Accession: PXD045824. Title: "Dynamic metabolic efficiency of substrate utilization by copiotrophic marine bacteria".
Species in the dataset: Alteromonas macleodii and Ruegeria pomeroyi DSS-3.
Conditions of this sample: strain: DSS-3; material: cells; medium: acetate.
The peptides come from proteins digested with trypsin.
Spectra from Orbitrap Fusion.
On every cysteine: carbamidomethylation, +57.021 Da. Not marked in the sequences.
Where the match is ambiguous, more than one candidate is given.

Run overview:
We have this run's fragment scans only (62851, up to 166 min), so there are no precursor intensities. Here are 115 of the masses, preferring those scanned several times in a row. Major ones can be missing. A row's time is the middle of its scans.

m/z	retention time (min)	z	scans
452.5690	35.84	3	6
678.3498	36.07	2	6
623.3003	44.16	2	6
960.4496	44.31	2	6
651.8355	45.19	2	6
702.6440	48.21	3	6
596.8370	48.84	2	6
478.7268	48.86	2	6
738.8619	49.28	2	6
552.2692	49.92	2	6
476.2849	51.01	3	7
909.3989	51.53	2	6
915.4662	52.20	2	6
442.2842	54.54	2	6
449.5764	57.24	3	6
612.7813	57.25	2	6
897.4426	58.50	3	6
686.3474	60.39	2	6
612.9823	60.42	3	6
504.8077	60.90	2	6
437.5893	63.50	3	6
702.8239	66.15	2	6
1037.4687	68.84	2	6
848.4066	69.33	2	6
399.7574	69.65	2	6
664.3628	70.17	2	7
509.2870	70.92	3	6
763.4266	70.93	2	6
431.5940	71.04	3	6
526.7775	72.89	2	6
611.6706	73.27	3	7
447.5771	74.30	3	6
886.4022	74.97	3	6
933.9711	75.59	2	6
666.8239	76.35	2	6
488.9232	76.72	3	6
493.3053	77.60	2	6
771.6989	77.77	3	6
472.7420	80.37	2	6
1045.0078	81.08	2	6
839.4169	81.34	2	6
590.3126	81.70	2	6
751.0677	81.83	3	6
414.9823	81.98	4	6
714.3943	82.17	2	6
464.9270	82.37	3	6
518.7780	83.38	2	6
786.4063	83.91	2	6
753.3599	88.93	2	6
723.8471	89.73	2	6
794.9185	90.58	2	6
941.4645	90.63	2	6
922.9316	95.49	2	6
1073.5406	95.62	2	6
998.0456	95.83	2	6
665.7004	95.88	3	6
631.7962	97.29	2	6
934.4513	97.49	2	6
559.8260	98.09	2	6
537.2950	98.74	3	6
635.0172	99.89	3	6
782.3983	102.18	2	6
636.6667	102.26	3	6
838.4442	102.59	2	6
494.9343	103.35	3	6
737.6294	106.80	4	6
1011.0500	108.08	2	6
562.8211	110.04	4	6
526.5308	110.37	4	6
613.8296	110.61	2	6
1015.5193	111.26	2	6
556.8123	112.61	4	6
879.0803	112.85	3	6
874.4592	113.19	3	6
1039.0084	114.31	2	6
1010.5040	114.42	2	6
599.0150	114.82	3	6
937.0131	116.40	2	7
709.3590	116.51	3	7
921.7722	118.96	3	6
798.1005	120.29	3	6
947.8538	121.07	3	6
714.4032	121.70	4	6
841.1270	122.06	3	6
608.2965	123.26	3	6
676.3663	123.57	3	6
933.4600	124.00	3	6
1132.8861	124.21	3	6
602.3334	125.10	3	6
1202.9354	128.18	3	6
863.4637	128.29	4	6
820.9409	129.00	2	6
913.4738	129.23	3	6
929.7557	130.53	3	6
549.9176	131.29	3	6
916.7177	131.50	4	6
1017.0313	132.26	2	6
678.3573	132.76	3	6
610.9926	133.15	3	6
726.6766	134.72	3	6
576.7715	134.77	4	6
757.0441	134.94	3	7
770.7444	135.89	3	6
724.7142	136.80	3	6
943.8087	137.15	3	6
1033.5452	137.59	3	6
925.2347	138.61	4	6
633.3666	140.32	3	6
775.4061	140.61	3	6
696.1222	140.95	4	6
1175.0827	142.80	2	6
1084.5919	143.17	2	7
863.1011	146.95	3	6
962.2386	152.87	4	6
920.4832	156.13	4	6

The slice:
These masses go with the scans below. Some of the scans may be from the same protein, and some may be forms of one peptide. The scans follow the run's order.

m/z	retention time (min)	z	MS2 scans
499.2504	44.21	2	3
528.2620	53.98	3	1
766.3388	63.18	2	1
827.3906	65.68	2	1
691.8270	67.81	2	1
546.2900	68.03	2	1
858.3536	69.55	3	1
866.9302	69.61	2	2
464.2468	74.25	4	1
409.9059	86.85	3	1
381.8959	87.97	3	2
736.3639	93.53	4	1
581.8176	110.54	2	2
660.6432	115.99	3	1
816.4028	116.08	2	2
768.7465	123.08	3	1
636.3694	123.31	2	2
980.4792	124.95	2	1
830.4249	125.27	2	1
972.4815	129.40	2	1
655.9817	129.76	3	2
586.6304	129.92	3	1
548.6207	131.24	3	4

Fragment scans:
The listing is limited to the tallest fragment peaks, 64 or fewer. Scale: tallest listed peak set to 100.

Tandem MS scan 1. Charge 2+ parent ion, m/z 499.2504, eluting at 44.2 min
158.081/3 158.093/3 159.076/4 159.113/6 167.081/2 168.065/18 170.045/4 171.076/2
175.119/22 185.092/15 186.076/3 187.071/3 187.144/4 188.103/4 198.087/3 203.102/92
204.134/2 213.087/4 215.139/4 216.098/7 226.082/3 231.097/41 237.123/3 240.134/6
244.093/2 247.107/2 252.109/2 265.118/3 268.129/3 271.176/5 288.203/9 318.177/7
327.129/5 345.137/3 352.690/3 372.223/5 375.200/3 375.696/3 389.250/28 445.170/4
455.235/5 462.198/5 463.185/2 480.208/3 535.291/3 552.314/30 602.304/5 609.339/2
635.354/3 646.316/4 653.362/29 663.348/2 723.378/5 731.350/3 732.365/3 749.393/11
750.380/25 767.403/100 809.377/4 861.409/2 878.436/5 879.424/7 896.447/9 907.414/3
Peptide call: TENTYTIR
Confidence in the match: 0.99
Protein: ABC transporter, ATP-binding protein (SPO1495, Q5LTB9)
Peak annotations: 158.093 y1-NH3, 175.119 y1, 187.144 int. TI-CO, 188.103 int. NT-CO, 198.087 int. NT-H2O, 203.102 a2, 213.087 b2-H2O, 215.139 int. TI, 216.098 int. NT, 226.082 int. EN-H2O, 231.097 b2, 237.123 int. TY-CO, 244.093 int. EN, 247.107 int. TY-H2O, 265.118 int. TY, 271.176 y2-NH3, 288.203 y2, 318.177 y5-H2O^2, 327.129 b3-H2O, 345.137 b3, 372.223 y3-NH3, 375.200 y6-H2O^2, 375.696 y6-NH3^2, 389.250 y3, 480.208 int. NTYT, 535.291 y4-NH3, 552.314 y4, 635.354 y5-H2O, 653.362 y5, 749.393 y6-H2O, 750.380 y6-NH3, 767.403 y6, 878.436 y7-H2O, 879.424 y7-NH3, 896.447 y7

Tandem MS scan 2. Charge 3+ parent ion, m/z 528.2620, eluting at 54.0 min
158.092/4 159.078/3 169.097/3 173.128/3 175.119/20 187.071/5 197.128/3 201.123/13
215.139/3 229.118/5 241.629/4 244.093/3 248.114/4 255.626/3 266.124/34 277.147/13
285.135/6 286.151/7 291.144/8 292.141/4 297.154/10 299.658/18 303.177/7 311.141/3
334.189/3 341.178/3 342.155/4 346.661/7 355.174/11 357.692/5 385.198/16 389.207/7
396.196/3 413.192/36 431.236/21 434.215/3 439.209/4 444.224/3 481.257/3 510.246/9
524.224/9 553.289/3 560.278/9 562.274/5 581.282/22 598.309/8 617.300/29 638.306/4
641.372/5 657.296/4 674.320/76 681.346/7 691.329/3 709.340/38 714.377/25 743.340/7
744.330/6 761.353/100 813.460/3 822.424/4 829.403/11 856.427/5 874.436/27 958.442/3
Peptide call: AGHFPAQLSGGEQQR
Confidence in the match: 0.99
Protein: ABC transporter, ATP-binding protein (SPO1495, Q5LTB9)
Peak annotations: 158.092 y1-NH3, 159.078 int. GE-CO, 169.097 int. PA, 173.128 int. LS-CO, 175.119 y1, 187.071 int. GE, 201.123 int. LS, 244.093 int. GGE, 248.114 b3-H2O, 255.626 b5^2, 266.124 b3, 285.135 int. HF, 286.151 y2-NH3, 291.144 b6^2, 297.154 int. PAQ, 303.177 y2, 342.155 int. GHF, 346.661 b7-NH3^2, 355.174 b7^2, 385.198 a4, 413.192 b4, 431.236 y3, 439.209 int. GHFP, 444.224 int. FPAQ, 510.246 b5, 553.289 a6, 560.278 y4, 581.282 b6, 617.300 y5, 657.296 y6-NH3, 674.320 y6, 681.346 a7, 691.329 b7-H2O, 709.340 b7, 743.340 y7-H2O, 744.330 y7-NH3, 761.353 y7, 822.424 b8, 856.427 y8-H2O, 874.436 y8

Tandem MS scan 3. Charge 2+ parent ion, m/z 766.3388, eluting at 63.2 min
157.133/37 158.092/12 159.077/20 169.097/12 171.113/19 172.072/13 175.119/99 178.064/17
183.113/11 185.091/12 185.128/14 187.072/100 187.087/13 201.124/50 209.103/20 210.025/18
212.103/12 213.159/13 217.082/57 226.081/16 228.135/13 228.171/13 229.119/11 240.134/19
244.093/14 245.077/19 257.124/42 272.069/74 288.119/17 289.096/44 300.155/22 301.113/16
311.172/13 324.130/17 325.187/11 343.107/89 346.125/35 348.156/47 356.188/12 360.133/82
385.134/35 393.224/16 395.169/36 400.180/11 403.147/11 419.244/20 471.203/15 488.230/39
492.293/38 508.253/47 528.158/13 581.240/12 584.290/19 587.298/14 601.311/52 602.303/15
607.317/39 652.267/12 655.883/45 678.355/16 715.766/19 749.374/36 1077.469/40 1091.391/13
Peptide call: unidentified

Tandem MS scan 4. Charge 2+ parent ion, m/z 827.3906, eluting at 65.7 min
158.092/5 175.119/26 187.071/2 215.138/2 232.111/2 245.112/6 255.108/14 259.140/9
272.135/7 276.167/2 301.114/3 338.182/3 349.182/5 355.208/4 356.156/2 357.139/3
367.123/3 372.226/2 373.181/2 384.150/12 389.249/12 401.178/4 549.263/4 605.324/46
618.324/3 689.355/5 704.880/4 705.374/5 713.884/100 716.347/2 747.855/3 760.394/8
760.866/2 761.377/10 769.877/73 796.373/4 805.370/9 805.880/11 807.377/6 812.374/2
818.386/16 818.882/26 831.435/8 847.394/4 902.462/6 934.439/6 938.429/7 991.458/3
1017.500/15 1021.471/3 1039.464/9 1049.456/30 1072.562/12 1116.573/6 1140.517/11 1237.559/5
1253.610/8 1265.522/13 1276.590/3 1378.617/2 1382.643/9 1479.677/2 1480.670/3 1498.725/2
Peptide call: DRELTTMSDSELTR
Confidence in the match: 0.99
Protein: ABC transporter, ATP-binding protein (SPO1495, Q5LTB9)
Peak annotations: 158.092 y1-NH3, 175.119 y1, 215.138 int. LT, 255.108 b2-NH3, 259.140 y2-NH3, 272.135 b2, 276.167 y2, 372.226 y3-NH3, 373.181 a3, 384.150 b3-NH3, 389.249 y3, 401.178 b3, 605.324 y5, 716.347 b6, 760.866 y13-H2O^2, 769.877 y13^2, 807.377 y7, 818.386 precursor-H2O^2, 818.882 precursor-NH3^2, 847.394 b7, 934.439 b8, 938.429 y8, 1021.471 y9-H2O, 1039.464 y9, 1049.456 b9, 1140.517 y10, 1253.610 y11, 1265.522 b11, 1378.617 b12, 1382.643 y12, 1479.677 b13
Likely also present: ADSTCVDAAAATAAAER (2+), giving 187.071 b2, 618.324 y6, 689.355 y7, 760.394 y8, 831.435 y9, 902.462 y10, 1017.500 y11, 1276.590 y13

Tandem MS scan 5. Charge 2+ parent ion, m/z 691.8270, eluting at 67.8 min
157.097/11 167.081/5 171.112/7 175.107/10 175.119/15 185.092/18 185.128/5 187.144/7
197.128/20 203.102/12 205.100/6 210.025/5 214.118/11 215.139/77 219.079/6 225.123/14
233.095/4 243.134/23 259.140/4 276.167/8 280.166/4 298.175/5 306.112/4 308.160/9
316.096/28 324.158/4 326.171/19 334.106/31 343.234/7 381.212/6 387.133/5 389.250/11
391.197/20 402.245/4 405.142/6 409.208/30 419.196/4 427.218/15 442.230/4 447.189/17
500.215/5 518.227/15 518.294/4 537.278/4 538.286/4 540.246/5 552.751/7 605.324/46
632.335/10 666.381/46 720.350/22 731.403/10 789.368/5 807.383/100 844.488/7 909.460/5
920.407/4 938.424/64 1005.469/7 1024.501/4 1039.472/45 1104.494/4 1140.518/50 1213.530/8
Relative to scan 4, the neutral mass is about 271.13 Da lighter. Shared peaks include that scan's y1, y2, y3, y5, y7, y8, y9 and y10.
Peptide call: ELTTMSDSELTR
Confidence in the match: 0.99
Protein: ABC transporter, ATP-binding protein (SPO1495, Q5LTB9)
Peak annotations: 175.107 int. TT-CO, 175.119 y1, 185.092 int. TT-H2O, 203.102 int. TT, 205.100 int. TM-CO, 215.139 a2, 219.079 int. MS, 225.123 b2-H2O, 233.095 int. TM, 243.134 b2, 259.140 y2-NH3, 276.167 y2, 316.096 int. MSD-H2O, 326.171 b3-H2O, 334.106 int. MSD, 389.250 y3, 427.218 b4-H2O, 518.294 y4, 605.324 y5, 720.350 y6, 789.368 y7-H2O, 807.383 y7, 920.407 y8-H2O, 938.424 y8, 1039.472 y9, 1140.518 y10

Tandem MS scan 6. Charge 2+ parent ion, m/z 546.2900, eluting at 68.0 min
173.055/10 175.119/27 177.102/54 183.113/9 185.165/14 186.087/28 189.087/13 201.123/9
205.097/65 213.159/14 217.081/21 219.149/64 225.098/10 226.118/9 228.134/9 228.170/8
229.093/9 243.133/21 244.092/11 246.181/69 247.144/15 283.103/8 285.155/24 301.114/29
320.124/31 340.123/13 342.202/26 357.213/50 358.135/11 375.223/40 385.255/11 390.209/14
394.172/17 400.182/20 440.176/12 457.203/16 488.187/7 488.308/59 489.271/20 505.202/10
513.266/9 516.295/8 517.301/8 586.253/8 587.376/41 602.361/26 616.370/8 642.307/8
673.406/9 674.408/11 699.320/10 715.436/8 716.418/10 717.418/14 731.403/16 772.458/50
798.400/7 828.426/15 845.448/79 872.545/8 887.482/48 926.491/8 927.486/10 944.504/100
Peptide call: FGDGQVIEVK
Confidence in the match: 0.99
Protein: ABC transporter, ATP-binding protein (SPO1495, Q5LTB9)
Peak annotations: 173.055 int. GD, 177.102 a2, 185.165 int. VI-CO, 186.087 int. GQ, 205.097 b2, 213.159 int. VI, 228.134 int. QV, 228.170 y2-H2O, 243.133 int. IE, 246.181 y2, 285.155 int. GQV, 301.114 int. DGQ, 320.124 b3, 342.202 int. VIE, 357.213 y3-H2O, 358.135 int. GDGQ, 375.223 y3, 400.182 int. DGQV, 488.308 y4, 505.202 b5, 587.376 y5, 715.436 y6, 772.458 y7, 887.482 y8, 926.491 y9-H2O, 944.504 y9
Likely also present: FVNELVNTR (2+), giving 175.119 y1, 247.144 b2, 390.209 y3, 602.361 y5, 731.403 y6, 845.448 y7

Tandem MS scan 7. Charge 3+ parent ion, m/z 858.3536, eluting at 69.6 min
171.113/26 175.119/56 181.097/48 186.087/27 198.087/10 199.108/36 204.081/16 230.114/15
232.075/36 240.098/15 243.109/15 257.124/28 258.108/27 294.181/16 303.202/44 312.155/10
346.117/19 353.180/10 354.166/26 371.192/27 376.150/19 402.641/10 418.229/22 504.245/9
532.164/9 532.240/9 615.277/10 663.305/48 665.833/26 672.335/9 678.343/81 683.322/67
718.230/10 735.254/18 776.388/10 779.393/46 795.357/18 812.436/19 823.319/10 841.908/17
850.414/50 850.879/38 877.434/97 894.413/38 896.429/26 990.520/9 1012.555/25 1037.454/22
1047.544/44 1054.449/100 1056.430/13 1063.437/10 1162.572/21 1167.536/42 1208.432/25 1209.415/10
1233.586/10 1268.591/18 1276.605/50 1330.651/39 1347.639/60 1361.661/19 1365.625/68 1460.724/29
Peptide call: ACGTCANCAGGQPTICDTPYDGVK
Confidence in the match: 0.90
Protein: Oxidoreductase, zinc-binding dehydrogenase family (SPOA0430, Q5LKF1)
Peak annotations: 186.087 int. AGG, 204.081 a2, 232.075 b2, 243.109 int. GGQ, 303.202 y3, 346.117 int. CAN, 376.150 int. PYD, 418.229 y4, 532.164 b5-H2O, 532.240 int. PYDGV, 678.343 y6, 683.322 y12^2, 718.230 b7-NH3, 735.254 b7, 779.393 y7, 894.413 y8, 1054.449 y9, 1167.536 y10, 1208.432 b12, 1268.591 y11, 1365.625 y12

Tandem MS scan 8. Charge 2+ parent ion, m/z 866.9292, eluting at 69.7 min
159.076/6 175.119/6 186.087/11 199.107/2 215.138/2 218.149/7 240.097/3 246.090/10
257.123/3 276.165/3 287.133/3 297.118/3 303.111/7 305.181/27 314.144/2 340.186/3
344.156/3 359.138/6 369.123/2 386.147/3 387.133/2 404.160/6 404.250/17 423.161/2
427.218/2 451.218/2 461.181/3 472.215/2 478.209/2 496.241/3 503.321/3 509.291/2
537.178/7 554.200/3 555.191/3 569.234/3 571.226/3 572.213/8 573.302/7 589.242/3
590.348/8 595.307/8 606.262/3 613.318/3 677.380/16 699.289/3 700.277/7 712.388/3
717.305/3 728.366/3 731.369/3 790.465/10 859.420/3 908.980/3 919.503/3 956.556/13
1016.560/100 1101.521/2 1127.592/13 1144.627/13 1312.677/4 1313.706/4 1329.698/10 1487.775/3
Peptide call: MNGTGQQPELSSVVSAK
Confidence in the match: 0.99
Protein: ABC transporter, ATP-binding protein (SPO1785, Q5LSI3)
Peak annotations: 159.076 int. GT, 186.087 int. GQ, 218.149 y2, 246.090 b2, 257.123 int. QQ, 287.133 int. TGQ, 303.111 b3, 305.181 y3, 314.144 int. GQQ, 340.186 int. PEL, 344.156 int. GTGQ, 386.147 b4-H2O, 387.133 b4-NH3, 404.160 b4, 404.250 y4, 427.218 int. PELS, 461.181 b5, 503.321 y5, 571.226 b6-H2O, 572.213 b6-NH3, 589.242 b6, 590.348 y6, 613.318 int. PELSSV, 677.380 y7, 699.289 b7-H2O, 700.277 b7-NH3, 717.305 b7, 790.465 y8, 919.503 y9, 1016.560 y10, 1127.592 y11-NH3, 1144.627 y11, 1312.677 y13-NH3, 1329.698 y13, 1487.775 y15

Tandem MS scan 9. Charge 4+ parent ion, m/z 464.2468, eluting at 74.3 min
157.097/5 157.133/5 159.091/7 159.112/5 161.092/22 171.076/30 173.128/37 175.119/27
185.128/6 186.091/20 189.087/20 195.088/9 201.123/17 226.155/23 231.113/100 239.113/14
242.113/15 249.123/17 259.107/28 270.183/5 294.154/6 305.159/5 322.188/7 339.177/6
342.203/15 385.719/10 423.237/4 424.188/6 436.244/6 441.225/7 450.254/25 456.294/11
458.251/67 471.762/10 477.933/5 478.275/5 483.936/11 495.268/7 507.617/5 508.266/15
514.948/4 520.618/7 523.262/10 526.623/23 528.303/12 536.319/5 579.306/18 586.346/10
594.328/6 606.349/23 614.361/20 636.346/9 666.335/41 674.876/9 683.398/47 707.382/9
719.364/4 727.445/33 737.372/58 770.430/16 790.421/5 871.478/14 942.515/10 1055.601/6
Peptide call: EFGATHGVLATSPKPWR
Confidence in the match: 0.99
Protein: Oxidoreductase, zinc-binding dehydrogenase family (SPOA0430, Q5LKF1)
Peak annotations: 159.091 imm(W), 175.119 y1, 249.123 a2, 259.107 b2-H2O, 270.183 int. GVL, 294.154 int. HGV, 342.203 y5^2, 385.719 y6^2, 436.244 y7^2, 441.225 y3-NH3, 450.254 y12^3, 458.251 y3, 471.762 y8^2, 483.936 y13^3, 507.617 y14^3, 526.623 y15^3, 528.303 y9^2, 586.346 y4, 606.349 y11^2, 674.876 y12^2, 683.398 y5, 770.430 y6, 871.478 y7, 942.515 y8, 1055.601 y9

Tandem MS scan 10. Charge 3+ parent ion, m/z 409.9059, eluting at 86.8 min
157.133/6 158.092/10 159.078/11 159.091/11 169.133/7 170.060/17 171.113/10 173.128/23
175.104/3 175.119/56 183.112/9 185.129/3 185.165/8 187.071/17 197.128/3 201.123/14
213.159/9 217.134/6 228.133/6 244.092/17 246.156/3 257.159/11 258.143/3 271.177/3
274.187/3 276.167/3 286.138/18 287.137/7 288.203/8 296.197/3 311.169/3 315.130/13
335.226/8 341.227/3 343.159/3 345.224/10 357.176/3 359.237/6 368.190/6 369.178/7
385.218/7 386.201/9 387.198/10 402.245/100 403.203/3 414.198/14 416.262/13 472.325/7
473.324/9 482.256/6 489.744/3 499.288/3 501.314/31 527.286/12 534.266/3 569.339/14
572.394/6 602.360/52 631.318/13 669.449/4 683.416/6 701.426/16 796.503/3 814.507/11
Peptide call: GADAVLVTVGAVR
Confidence in the match: 0.99
Protein: Oxidoreductase, zinc-binding dehydrogenase family (SPOA0430, Q5LKF1)
Peak annotations: 158.092 y1-NH3, 171.113 int. AV, 173.128 int. VT-CO, 175.119 y1, 183.112 int. VT-H2O, 185.165 int. VL-CO, 187.071 int. AD, 201.123 int. VT, 213.159 int. VL, 228.133 int. VGA, 244.092 b3, 257.159 y2-NH3, 258.143 int. TVG, 274.187 y2, 286.138 int. DAV, 287.137 a4, 315.130 b4, 345.224 y3, 357.176 int. ADAV, 385.218 y4-NH3, 386.201 a5, 402.245 y4, 414.198 b5, 499.288 a6, 501.314 y5, 527.286 b6, 602.360 y6, 683.416 y7-H2O, 701.426 y7, 796.503 y8-H2O, 814.507 y8

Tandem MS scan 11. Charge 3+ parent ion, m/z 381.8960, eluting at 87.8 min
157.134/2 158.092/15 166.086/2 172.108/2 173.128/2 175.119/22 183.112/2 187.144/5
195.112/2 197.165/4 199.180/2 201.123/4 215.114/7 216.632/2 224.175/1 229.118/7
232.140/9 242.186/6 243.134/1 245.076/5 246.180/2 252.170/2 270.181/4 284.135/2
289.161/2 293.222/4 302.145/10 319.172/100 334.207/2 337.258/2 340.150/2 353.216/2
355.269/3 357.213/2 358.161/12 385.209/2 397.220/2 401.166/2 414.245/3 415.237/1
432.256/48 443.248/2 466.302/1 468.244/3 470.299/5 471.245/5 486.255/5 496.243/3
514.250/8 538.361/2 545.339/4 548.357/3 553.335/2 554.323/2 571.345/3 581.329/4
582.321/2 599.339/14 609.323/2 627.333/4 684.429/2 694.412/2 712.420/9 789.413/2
Peptide call: LKLDELISGR
Confidence in the match: 0.99
Protein: Oxidoreductase, zinc-binding dehydrogenase family (SPOA0430, Q5LKF1)
Peak annotations: 158.092 y1-NH3, 173.128 int. IS-CO, 175.119 y1, 183.112 int. IS-H2O, 201.123 int. IS, 215.114 y2-NH3, 216.632 y4^2, 224.175 b2-H2O, 229.118 int. LD, 232.140 y2, 242.186 b2, 243.134 int. EL, 245.076 int. DE, 302.145 y3-NH3, 319.172 y3, 337.258 b3-H2O, 340.150 int. LDE-H2O, 355.269 b3, 357.213 int. KLD, 358.161 int. LDE, 414.245 y4-H2O, 432.256 y4, 443.248 int. ELIS, 470.299 b4, 471.245 int. LDEL, 486.255 int. KLDE, 545.339 y5, 571.345 a5, 581.329 b5-H2O, 599.339 b5, 684.429 a6, 694.412 b6-H2O, 712.420 b6, 789.413 y7

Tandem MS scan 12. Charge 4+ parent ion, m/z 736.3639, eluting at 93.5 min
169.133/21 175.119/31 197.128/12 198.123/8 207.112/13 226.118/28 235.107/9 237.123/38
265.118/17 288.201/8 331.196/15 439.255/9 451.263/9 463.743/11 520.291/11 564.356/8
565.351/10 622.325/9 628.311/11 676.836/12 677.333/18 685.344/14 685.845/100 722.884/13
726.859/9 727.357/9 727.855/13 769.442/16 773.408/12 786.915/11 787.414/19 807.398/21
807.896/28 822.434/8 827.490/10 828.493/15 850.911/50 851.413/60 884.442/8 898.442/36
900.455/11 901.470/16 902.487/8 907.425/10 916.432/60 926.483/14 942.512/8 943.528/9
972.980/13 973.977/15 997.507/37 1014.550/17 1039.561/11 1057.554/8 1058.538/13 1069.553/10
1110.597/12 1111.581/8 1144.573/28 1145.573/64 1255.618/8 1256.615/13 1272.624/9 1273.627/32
Peptide call: unknown

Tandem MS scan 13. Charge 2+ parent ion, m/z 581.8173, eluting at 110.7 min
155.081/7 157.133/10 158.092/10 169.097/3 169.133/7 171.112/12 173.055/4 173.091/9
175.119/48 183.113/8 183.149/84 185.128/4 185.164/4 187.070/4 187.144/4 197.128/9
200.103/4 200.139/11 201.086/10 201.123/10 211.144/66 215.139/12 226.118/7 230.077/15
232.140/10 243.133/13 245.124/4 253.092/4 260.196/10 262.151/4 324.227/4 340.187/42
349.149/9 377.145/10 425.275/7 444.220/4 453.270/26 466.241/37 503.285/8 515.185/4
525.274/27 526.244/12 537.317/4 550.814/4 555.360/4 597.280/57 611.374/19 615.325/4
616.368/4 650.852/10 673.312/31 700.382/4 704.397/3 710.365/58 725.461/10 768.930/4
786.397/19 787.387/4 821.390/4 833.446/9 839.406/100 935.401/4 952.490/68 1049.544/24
Peptide call: LPLEIMGFSR
Confidence in the match: 0.99
Protein: ABC transporter, ATP-binding protein (SPO1785, Q5LSI3)
Peak annotations: 158.092 y1-NH3, 175.119 y1, 183.149 a2, 211.144 b2, 215.139 int. LE-CO, 243.133 int. LE, 245.124 y2-NH3, 262.151 y2, 324.227 b3, 340.187 int. PLE, 425.275 a4, 453.270 b4, 466.241 y4, 525.274 y9^2, 597.280 y5, 710.365 y6, 821.390 y7-H2O, 839.406 y7, 952.490 y8, 1049.544 y9

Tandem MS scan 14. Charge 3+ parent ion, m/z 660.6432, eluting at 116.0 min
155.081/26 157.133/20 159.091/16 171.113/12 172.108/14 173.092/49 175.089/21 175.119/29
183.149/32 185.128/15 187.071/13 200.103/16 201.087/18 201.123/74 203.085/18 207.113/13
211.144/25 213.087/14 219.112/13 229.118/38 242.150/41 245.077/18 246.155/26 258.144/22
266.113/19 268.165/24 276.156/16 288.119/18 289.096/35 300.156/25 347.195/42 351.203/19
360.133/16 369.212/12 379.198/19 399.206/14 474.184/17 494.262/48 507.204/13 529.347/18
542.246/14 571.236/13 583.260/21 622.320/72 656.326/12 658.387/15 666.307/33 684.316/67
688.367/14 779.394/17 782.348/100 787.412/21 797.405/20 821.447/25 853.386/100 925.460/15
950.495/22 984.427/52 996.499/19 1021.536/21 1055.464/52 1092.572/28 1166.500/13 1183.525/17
Peptide call: TADEGPLLQAMACGAFAEK
Confidence in the match: 0.99
Protein: Oxidoreductase, zinc-binding dehydrogenase family (SPOA0430, Q5LKF1)
Peak annotations: 155.081 b2-H2O, 172.108 int. QA-CO, 173.092 b2, 175.089 int. AM-CO, 183.149 int. PL-CO, 187.071 int. AD, 200.103 int. QA, 201.087 int. AE, 203.085 int. AM, 211.144 int. PL, 219.112 int. AF, 242.150 int. LQ, 245.077 int. DE, 258.144 y2-H2O, 268.165 int. GPL, 276.156 y2, 288.119 b3, 289.096 int. ACG, 347.195 y3, 360.133 int. ACGA, 474.184 b5, 494.262 y4, 571.236 b6, 583.260 y11-H2O^2, 622.320 y6, 656.326 a7, 666.307 b7-H2O, 684.316 b7, 779.394 b8-H2O, 782.348 y7, 797.405 b8, 853.386 y8, 925.460 b9, 984.427 y9, 996.499 b10, 1055.464 y10, 1166.500 y11-NH3, 1183.525 y11

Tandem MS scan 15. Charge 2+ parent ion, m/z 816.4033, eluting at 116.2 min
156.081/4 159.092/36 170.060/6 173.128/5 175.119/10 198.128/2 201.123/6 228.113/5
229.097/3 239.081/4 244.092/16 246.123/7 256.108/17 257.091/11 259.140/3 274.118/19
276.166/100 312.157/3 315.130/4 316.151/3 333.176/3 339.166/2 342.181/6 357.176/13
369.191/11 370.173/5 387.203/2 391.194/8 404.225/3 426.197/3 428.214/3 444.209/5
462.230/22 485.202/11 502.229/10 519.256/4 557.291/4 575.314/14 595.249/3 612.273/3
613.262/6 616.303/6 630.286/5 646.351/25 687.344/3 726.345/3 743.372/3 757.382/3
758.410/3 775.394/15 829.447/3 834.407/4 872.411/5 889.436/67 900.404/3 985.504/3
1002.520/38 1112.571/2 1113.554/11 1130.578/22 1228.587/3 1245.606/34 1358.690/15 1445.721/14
Peptide call: WSLDQINEAIADTR
Confidence in the match: 0.99
Protein: Oxidoreductase, zinc-binding dehydrogenase family (SPOA0430, Q5LKF1)
Peak annotations: 159.092 imm(W), 173.128 int. SL-CO, 175.119 y1, 201.123 int. SL, 244.092 int. DQ, 246.123 a2, 256.108 b2-H2O, 259.140 y2-NH3, 274.118 b2, 276.166 y2, 315.130 int. NEA, 316.151 int. SLD, 357.176 int. LDQ, 369.191 b3-H2O, 387.203 b3, 391.194 y3, 428.214 int. INEA, 444.209 int. SLDQ, 462.230 y4, 502.229 b4, 575.314 y5, 612.273 b5-H2O, 613.262 b5-NH3, 630.286 b5, 646.351 y6, 726.345 b6-NH3, 743.372 b6, 757.382 y7-H2O, 775.394 y7, 872.411 y8-NH3, 889.436 y8, 1002.520 y9, 1112.571 y10-H2O, 1113.554 y10-NH3, 1130.578 y10, 1228.587 y11-NH3, 1245.606 y11, 1358.690 y12, 1445.721 y13

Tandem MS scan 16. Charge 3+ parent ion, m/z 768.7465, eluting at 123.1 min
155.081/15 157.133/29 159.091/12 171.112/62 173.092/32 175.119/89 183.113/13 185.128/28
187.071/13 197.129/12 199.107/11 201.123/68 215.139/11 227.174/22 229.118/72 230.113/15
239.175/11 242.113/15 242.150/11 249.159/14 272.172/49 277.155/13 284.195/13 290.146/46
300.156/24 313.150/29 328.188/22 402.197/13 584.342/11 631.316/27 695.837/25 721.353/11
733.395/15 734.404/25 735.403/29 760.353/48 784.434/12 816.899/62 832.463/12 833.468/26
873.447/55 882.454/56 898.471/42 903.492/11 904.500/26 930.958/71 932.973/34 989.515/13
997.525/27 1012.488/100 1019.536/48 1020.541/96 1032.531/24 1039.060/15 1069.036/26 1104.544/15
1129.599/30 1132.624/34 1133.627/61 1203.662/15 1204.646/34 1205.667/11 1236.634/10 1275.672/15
Peptide call: no peptide assigned

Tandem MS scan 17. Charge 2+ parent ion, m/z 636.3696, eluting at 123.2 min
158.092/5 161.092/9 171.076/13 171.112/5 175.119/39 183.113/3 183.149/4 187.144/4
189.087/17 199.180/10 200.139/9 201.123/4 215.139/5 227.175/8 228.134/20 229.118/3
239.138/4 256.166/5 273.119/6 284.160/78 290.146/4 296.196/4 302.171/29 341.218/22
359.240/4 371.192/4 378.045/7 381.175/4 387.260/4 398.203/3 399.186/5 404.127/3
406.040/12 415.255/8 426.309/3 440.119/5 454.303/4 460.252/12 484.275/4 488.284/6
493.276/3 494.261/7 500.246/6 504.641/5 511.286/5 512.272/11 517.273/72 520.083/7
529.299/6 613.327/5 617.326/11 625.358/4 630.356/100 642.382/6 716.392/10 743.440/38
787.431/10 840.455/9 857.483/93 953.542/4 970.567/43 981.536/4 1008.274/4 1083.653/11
Peptide call: STLLNIIGGLDR
Confidence in the match: 0.99
Protein: ABC transporter, ATP-binding protein (SPO1495, Q5LTB9)
Peak annotations: 158.092 y1-NH3, 161.092 a2, 171.076 b2-H2O, 171.112 int. IG, 175.119 y1, 187.144 int. TL-CO, 189.087 b2, 199.180 int. LL-CO, 200.139 int. LN-CO, 201.123 int. LD-CO, 215.139 int. TL, 227.175 int. LL, 228.134 int. LN, 229.118 int. LD, 273.119 y2-NH3, 284.160 b3-H2O, 290.146 y2, 302.171 b3, 341.218 int. LLN, 387.260 a4, 415.255 b4, 454.303 int. LLNI, 460.252 y4, 500.246 y5-NH3, 511.286 b5-H2O, 512.272 b5-NH3, 517.273 y5, 529.299 b5, 613.327 y6-NH3, 625.358 b6-NH3, 630.356 y6, 642.382 b6, 743.440 y7, 840.455 y8-NH3, 857.483 y8, 953.542 y9-NH3, 970.567 y9, 1083.653 y10

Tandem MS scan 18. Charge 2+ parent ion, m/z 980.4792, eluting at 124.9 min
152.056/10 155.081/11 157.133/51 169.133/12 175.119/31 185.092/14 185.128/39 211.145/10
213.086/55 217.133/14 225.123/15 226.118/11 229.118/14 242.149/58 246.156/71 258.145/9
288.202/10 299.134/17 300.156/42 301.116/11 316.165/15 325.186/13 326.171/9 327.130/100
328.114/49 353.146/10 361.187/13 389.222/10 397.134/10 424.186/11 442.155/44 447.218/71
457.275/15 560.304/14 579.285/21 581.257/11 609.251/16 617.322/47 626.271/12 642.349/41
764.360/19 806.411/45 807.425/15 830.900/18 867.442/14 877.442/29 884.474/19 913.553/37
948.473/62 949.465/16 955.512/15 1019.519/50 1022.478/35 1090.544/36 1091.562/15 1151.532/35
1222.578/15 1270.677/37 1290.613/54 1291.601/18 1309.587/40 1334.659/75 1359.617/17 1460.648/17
Peptide call: AIDPDNPFAAALM(+15.99)GLKEGN
Confidence in the match: 0.99
Protein: Helicase, putative (SPO1417, Q5LTJ7)
Peak annotations: 157.133 a2, 185.128 b2, 300.156 b3, 301.116 y3-H2O, 316.165 int. PFA, 326.171 int. IDP, 327.130 int. PDN, 328.114 int. DPD, 361.187 int. FAAA, 442.155 int. DPDN, 447.218 y4, 560.304 y5, 609.251 b6-NH3, 617.322 y6, 626.271 b6, 764.360 y7, 830.900 y16^2, 877.442 y8, 948.473 y9, 955.512 y10-CH4SO, 1019.519 y10, 1090.544 y11, 1270.677 y13-CH4SO, 1334.659 y13

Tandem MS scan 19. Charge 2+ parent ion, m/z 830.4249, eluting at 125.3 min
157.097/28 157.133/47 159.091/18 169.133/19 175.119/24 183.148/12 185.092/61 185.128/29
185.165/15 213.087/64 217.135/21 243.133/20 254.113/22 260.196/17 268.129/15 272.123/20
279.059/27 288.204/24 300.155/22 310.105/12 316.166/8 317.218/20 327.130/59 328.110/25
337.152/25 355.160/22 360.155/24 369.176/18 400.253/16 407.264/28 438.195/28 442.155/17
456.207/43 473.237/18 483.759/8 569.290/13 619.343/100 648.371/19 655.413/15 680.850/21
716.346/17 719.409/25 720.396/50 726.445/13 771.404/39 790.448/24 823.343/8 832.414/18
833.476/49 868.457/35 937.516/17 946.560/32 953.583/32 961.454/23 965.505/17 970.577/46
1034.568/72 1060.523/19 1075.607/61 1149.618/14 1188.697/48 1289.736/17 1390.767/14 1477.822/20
Against scan 18, the neutral mass is about 300.11 Da lighter. Shared peaks include that scan's b2 and b3. Shifted by that mass: scan 18's y5 to 260.196 (y2 here), y6 to 317.218 (y3 here), y9 to 648.371 (y6 here), y10 to 719.409 (y7 here), y11 to 790.448 (y8 here).
Peptide call: AIDPDNPFAAALM(+15.99)GLK
Confidence in the match: 0.99
Protein: Helicase, putative (SPO1417, Q5LTJ7)
Peak annotations: 157.133 a2, 185.128 b2, 260.196 y2, 300.155 b3, 317.218 y3, 400.253 y4-CH4SO, 648.371 y6, 655.413 y7-CH4SO, 680.850 y13^2, 719.409 y7, 726.445 y8-CH4SO, 790.448 y8, 937.516 y9, 1034.568 y10

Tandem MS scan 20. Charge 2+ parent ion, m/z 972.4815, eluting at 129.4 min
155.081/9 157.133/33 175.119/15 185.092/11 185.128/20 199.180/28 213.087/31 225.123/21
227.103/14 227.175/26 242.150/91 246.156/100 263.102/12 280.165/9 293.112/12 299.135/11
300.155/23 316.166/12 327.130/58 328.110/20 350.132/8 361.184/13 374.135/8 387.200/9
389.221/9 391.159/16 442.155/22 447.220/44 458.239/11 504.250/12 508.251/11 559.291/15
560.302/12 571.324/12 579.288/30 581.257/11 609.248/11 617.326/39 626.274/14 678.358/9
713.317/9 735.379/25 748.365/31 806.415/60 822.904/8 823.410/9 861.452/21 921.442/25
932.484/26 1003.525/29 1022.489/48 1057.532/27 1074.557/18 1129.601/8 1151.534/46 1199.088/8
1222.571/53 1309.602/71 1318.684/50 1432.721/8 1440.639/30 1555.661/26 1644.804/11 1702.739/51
Relative to scan 18, this peptide measures about 16.00 Da lighter. Shared peaks include scan 18's b2, b3, b6, y4, y5 and y6. Shifted by that mass: scan 18's y7 to 748.365, y8 to 861.452, y9 to 932.484, y10 to 1003.525, y11 to 1074.557.
Peptide call: AIDPDNPFAAALMGLKEGN
Confidence in the match: 0.99
Protein: Helicase, putative (SPO1417, Q5LTJ7)
Peak annotations: 157.133 a2, 185.128 b2, 300.155 b3, 316.166 int. PFA, 327.130 int. PDN, 387.200 int. PFAA, 442.155 int. DPDN, 447.220 y4, 458.239 y9-NH3^2, 560.302 y5, 571.324 int. PFAAAL, 609.248 b6-NH3, 617.326 y6, 626.274 b6, 748.365 y7, 822.904 y16^2, 823.410 y16^2 isotope, 861.452 y8, 932.484 y9, 1003.525 y10, 1057.532 y11-NH3, 1074.557 y11, 1318.684 y13, 1432.721 y14, 1644.804 y16
Likely also present: LQFDMSAETDAGVAFDAR (2+), giving 175.119 y1, 242.150 b2, 246.156 y2, 361.184 y3, 389.221 b3, 508.251 y4, 579.288 y5, 678.358 y6, 735.379 y7, 806.415 y8, 921.442 y9, 1022.489 y10, 1151.534 y11, 1222.571 y12, 1309.602 y13, 1440.639 y14, 1555.661 y15, 1702.739 y16

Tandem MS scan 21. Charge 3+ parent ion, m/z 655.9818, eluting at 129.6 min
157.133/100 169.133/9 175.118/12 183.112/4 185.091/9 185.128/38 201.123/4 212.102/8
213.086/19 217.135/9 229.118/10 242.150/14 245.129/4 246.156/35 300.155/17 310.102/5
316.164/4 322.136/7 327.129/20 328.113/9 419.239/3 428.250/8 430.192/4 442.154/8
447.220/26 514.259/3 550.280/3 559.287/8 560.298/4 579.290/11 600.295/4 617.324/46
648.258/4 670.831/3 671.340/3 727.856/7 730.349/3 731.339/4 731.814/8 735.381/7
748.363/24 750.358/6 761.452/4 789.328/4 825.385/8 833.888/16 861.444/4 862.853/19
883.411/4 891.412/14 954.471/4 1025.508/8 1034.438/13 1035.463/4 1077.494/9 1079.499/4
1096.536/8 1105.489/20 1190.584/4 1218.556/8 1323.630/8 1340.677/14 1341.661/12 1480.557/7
Peptide call: no confident match

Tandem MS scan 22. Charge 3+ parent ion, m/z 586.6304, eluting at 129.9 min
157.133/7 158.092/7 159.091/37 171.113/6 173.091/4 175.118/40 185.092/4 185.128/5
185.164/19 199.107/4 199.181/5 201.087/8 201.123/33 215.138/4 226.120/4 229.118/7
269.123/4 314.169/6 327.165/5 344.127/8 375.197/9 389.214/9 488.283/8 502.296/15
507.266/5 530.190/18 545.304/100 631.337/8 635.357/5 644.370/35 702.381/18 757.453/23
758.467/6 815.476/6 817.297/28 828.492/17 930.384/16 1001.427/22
Peptide call: DPMDADTALALVGLAER
Confidence in the match: 0.99
Protein: ABC transporter, ATP-binding protein (SPO1495, Q5LTB9)
Peak annotations: 157.133 int. AL-CO, 158.092 y1-NH3, 171.113 int. GL, 173.091 int. TA, 175.118 y1, 185.092 a2, 185.128 int. AL, 201.087 int. AE, 314.169 int. LAE, 344.127 b3, 375.197 y3, 488.283 y4, 530.190 b5, 545.304 y5, 644.370 y6, 757.453 y7, 817.297 b8, 828.492 y8, 930.384 b9, 1001.427 b10

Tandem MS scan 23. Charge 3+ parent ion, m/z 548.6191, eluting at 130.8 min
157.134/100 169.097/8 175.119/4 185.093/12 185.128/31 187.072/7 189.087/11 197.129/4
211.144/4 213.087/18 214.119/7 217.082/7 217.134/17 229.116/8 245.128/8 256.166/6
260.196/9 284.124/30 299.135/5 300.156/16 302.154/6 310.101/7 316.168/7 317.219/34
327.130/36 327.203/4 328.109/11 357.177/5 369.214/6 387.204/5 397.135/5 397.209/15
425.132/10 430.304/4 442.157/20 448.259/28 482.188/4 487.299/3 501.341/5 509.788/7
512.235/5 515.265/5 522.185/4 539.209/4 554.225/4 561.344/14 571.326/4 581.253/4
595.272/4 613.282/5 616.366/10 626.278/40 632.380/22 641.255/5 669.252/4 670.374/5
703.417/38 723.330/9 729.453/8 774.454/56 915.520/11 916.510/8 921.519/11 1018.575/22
Compared with scan 19, the neutral mass is about 16.00 Da lighter. The peaks in common include that scan's b2, b3, y2 and y3. Moved by the same mass: scan 19's y6 to 632.380, y7 to 703.417, y8 to 774.454, y9 to 921.519, y10 to 1018.575.
Peptide call: AIDPDNPFAAALMGLK
Confidence in the match: 0.99
Protein: Helicase, putative (SPO1417, Q5LTJ7)
Peak annotations: 157.134 a2, 185.093 int. DP-CO, 185.128 b2, 213.087 int. DP, 214.119 int. AAA, 217.134 int. PF-CO, 229.116 int. ID, 245.128 int. PF, 256.166 int. AAL, 260.196 y2, 300.156 b3, 302.154 int. LMG, 316.168 int. PFA, 317.219 y3, 327.130 int. PDN, 327.203 int. AAAL, 369.214 a4, 387.204 int. PFAA, 397.209 b4, 442.157 int. DPDN, 448.259 y4, 509.788 y10^2, 512.235 b5, 561.344 y5, 571.326 int. PFAAAL, 626.278 b6, 632.380 y6, 703.417 y7, 723.330 b7, 774.454 y8, 921.519 y9, 1018.575 y10
Likely also present: SEPADLIGEIDALGIK (3+), giving 217.082 b2, 430.304 y4, 501.341 y5, 613.282 b6, 616.366 y6, 729.453 y7, 915.520 y9

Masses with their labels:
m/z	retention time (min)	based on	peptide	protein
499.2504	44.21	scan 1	TENTYTIR	ABC transporter, ATP-binding protein (Q5LTB9)
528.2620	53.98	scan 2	AGHFPAQLSGGEQQR	ABC transporter, ATP-binding protein (Q5LTB9)
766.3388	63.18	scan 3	unknown	-
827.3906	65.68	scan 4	DRELTTMSDSELTR	ABC transporter, ATP-binding protein (Q5LTB9)
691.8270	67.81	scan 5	ELTTMSDSELTR	ABC transporter, ATP-binding protein (Q5LTB9)
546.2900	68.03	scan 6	FGDGQVIEVK	ABC transporter, ATP-binding protein (Q5LTB9)
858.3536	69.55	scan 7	ACGTCANCAGGQPTICDTPYDGVK	Oxidoreductase, zinc-binding dehydrogenase family (Q5LKF1)
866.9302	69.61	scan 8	MNGTGQQPELSSVVSAK	ABC transporter, ATP-binding protein (Q5LSI3)
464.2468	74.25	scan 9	EFGATHGVLATSPKPWR	Oxidoreductase, zinc-binding dehydrogenase family (Q5LKF1)
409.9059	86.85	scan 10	GADAVLVTVGAVR	Oxidoreductase, zinc-binding dehydrogenase family (Q5LKF1)
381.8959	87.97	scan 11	LKLDELISGR	Oxidoreductase, zinc-binding dehydrogenase family (Q5LKF1)
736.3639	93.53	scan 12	unknown	-
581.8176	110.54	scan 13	LPLEIMGFSR	ABC transporter, ATP-binding protein (Q5LSI3)
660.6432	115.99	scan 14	TADEGPLLQAMACGAFAEK	Oxidoreductase, zinc-binding dehydrogenase family (Q5LKF1)
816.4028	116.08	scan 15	WSLDQINEAIADTR	Oxidoreductase, zinc-binding dehydrogenase family (Q5LKF1)
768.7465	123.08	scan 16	unknown	-
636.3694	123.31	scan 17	STLLNIIGGLDR	ABC transporter, ATP-binding protein (Q5LTB9)
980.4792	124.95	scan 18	AIDPDNPFAAALM(+15.99)GLKEGN	Helicase, putative (Q5LTJ7)
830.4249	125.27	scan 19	AIDPDNPFAAALM(+15.99)GLK	Helicase, putative (Q5LTJ7)
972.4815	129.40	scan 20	AIDPDNPFAAALMGLKEGN	Helicase, putative (Q5LTJ7)
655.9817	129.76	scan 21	unknown	-
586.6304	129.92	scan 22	DPMDADTALALVGLAER	ABC transporter, ATP-binding protein (Q5LTB9)
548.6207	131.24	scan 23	AIDPDNPFAAALMGLK	Helicase, putative (Q5LTJ7)

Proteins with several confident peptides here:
- Scans 1, 2, 4, 5, 6, 17 and 22: 7 peptides of ABC transporter, ATP-binding protein (SPO1495, Q5LTB9). These scans cover residues 2-9, 49-60, 70-83, 117-148 and 213-222 of its 235 residues.
- Scans 7, 9, 10, 11, 14 and 15: 6 peptides of Oxidoreductase, zinc-binding dehydrogenase family (SPOA0430, Q5LKF1). These scans cover residues 91-114, 120-138, 223-239, 249-261 and 328-351 of its 364 residues.
- Scans 8 and 13: 2 peptides of ABC transporter, ATP-binding protein (SPO1785, Q5LSI3). These scans cover residues 1-17 and 111-120 of its 267 residues.
- Scans 18, 19, 20 and 23: 2 peptides of Helicase, putative (SPO1417, Q5LTJ7). These scans cover residues 941-959 of its 959 residues.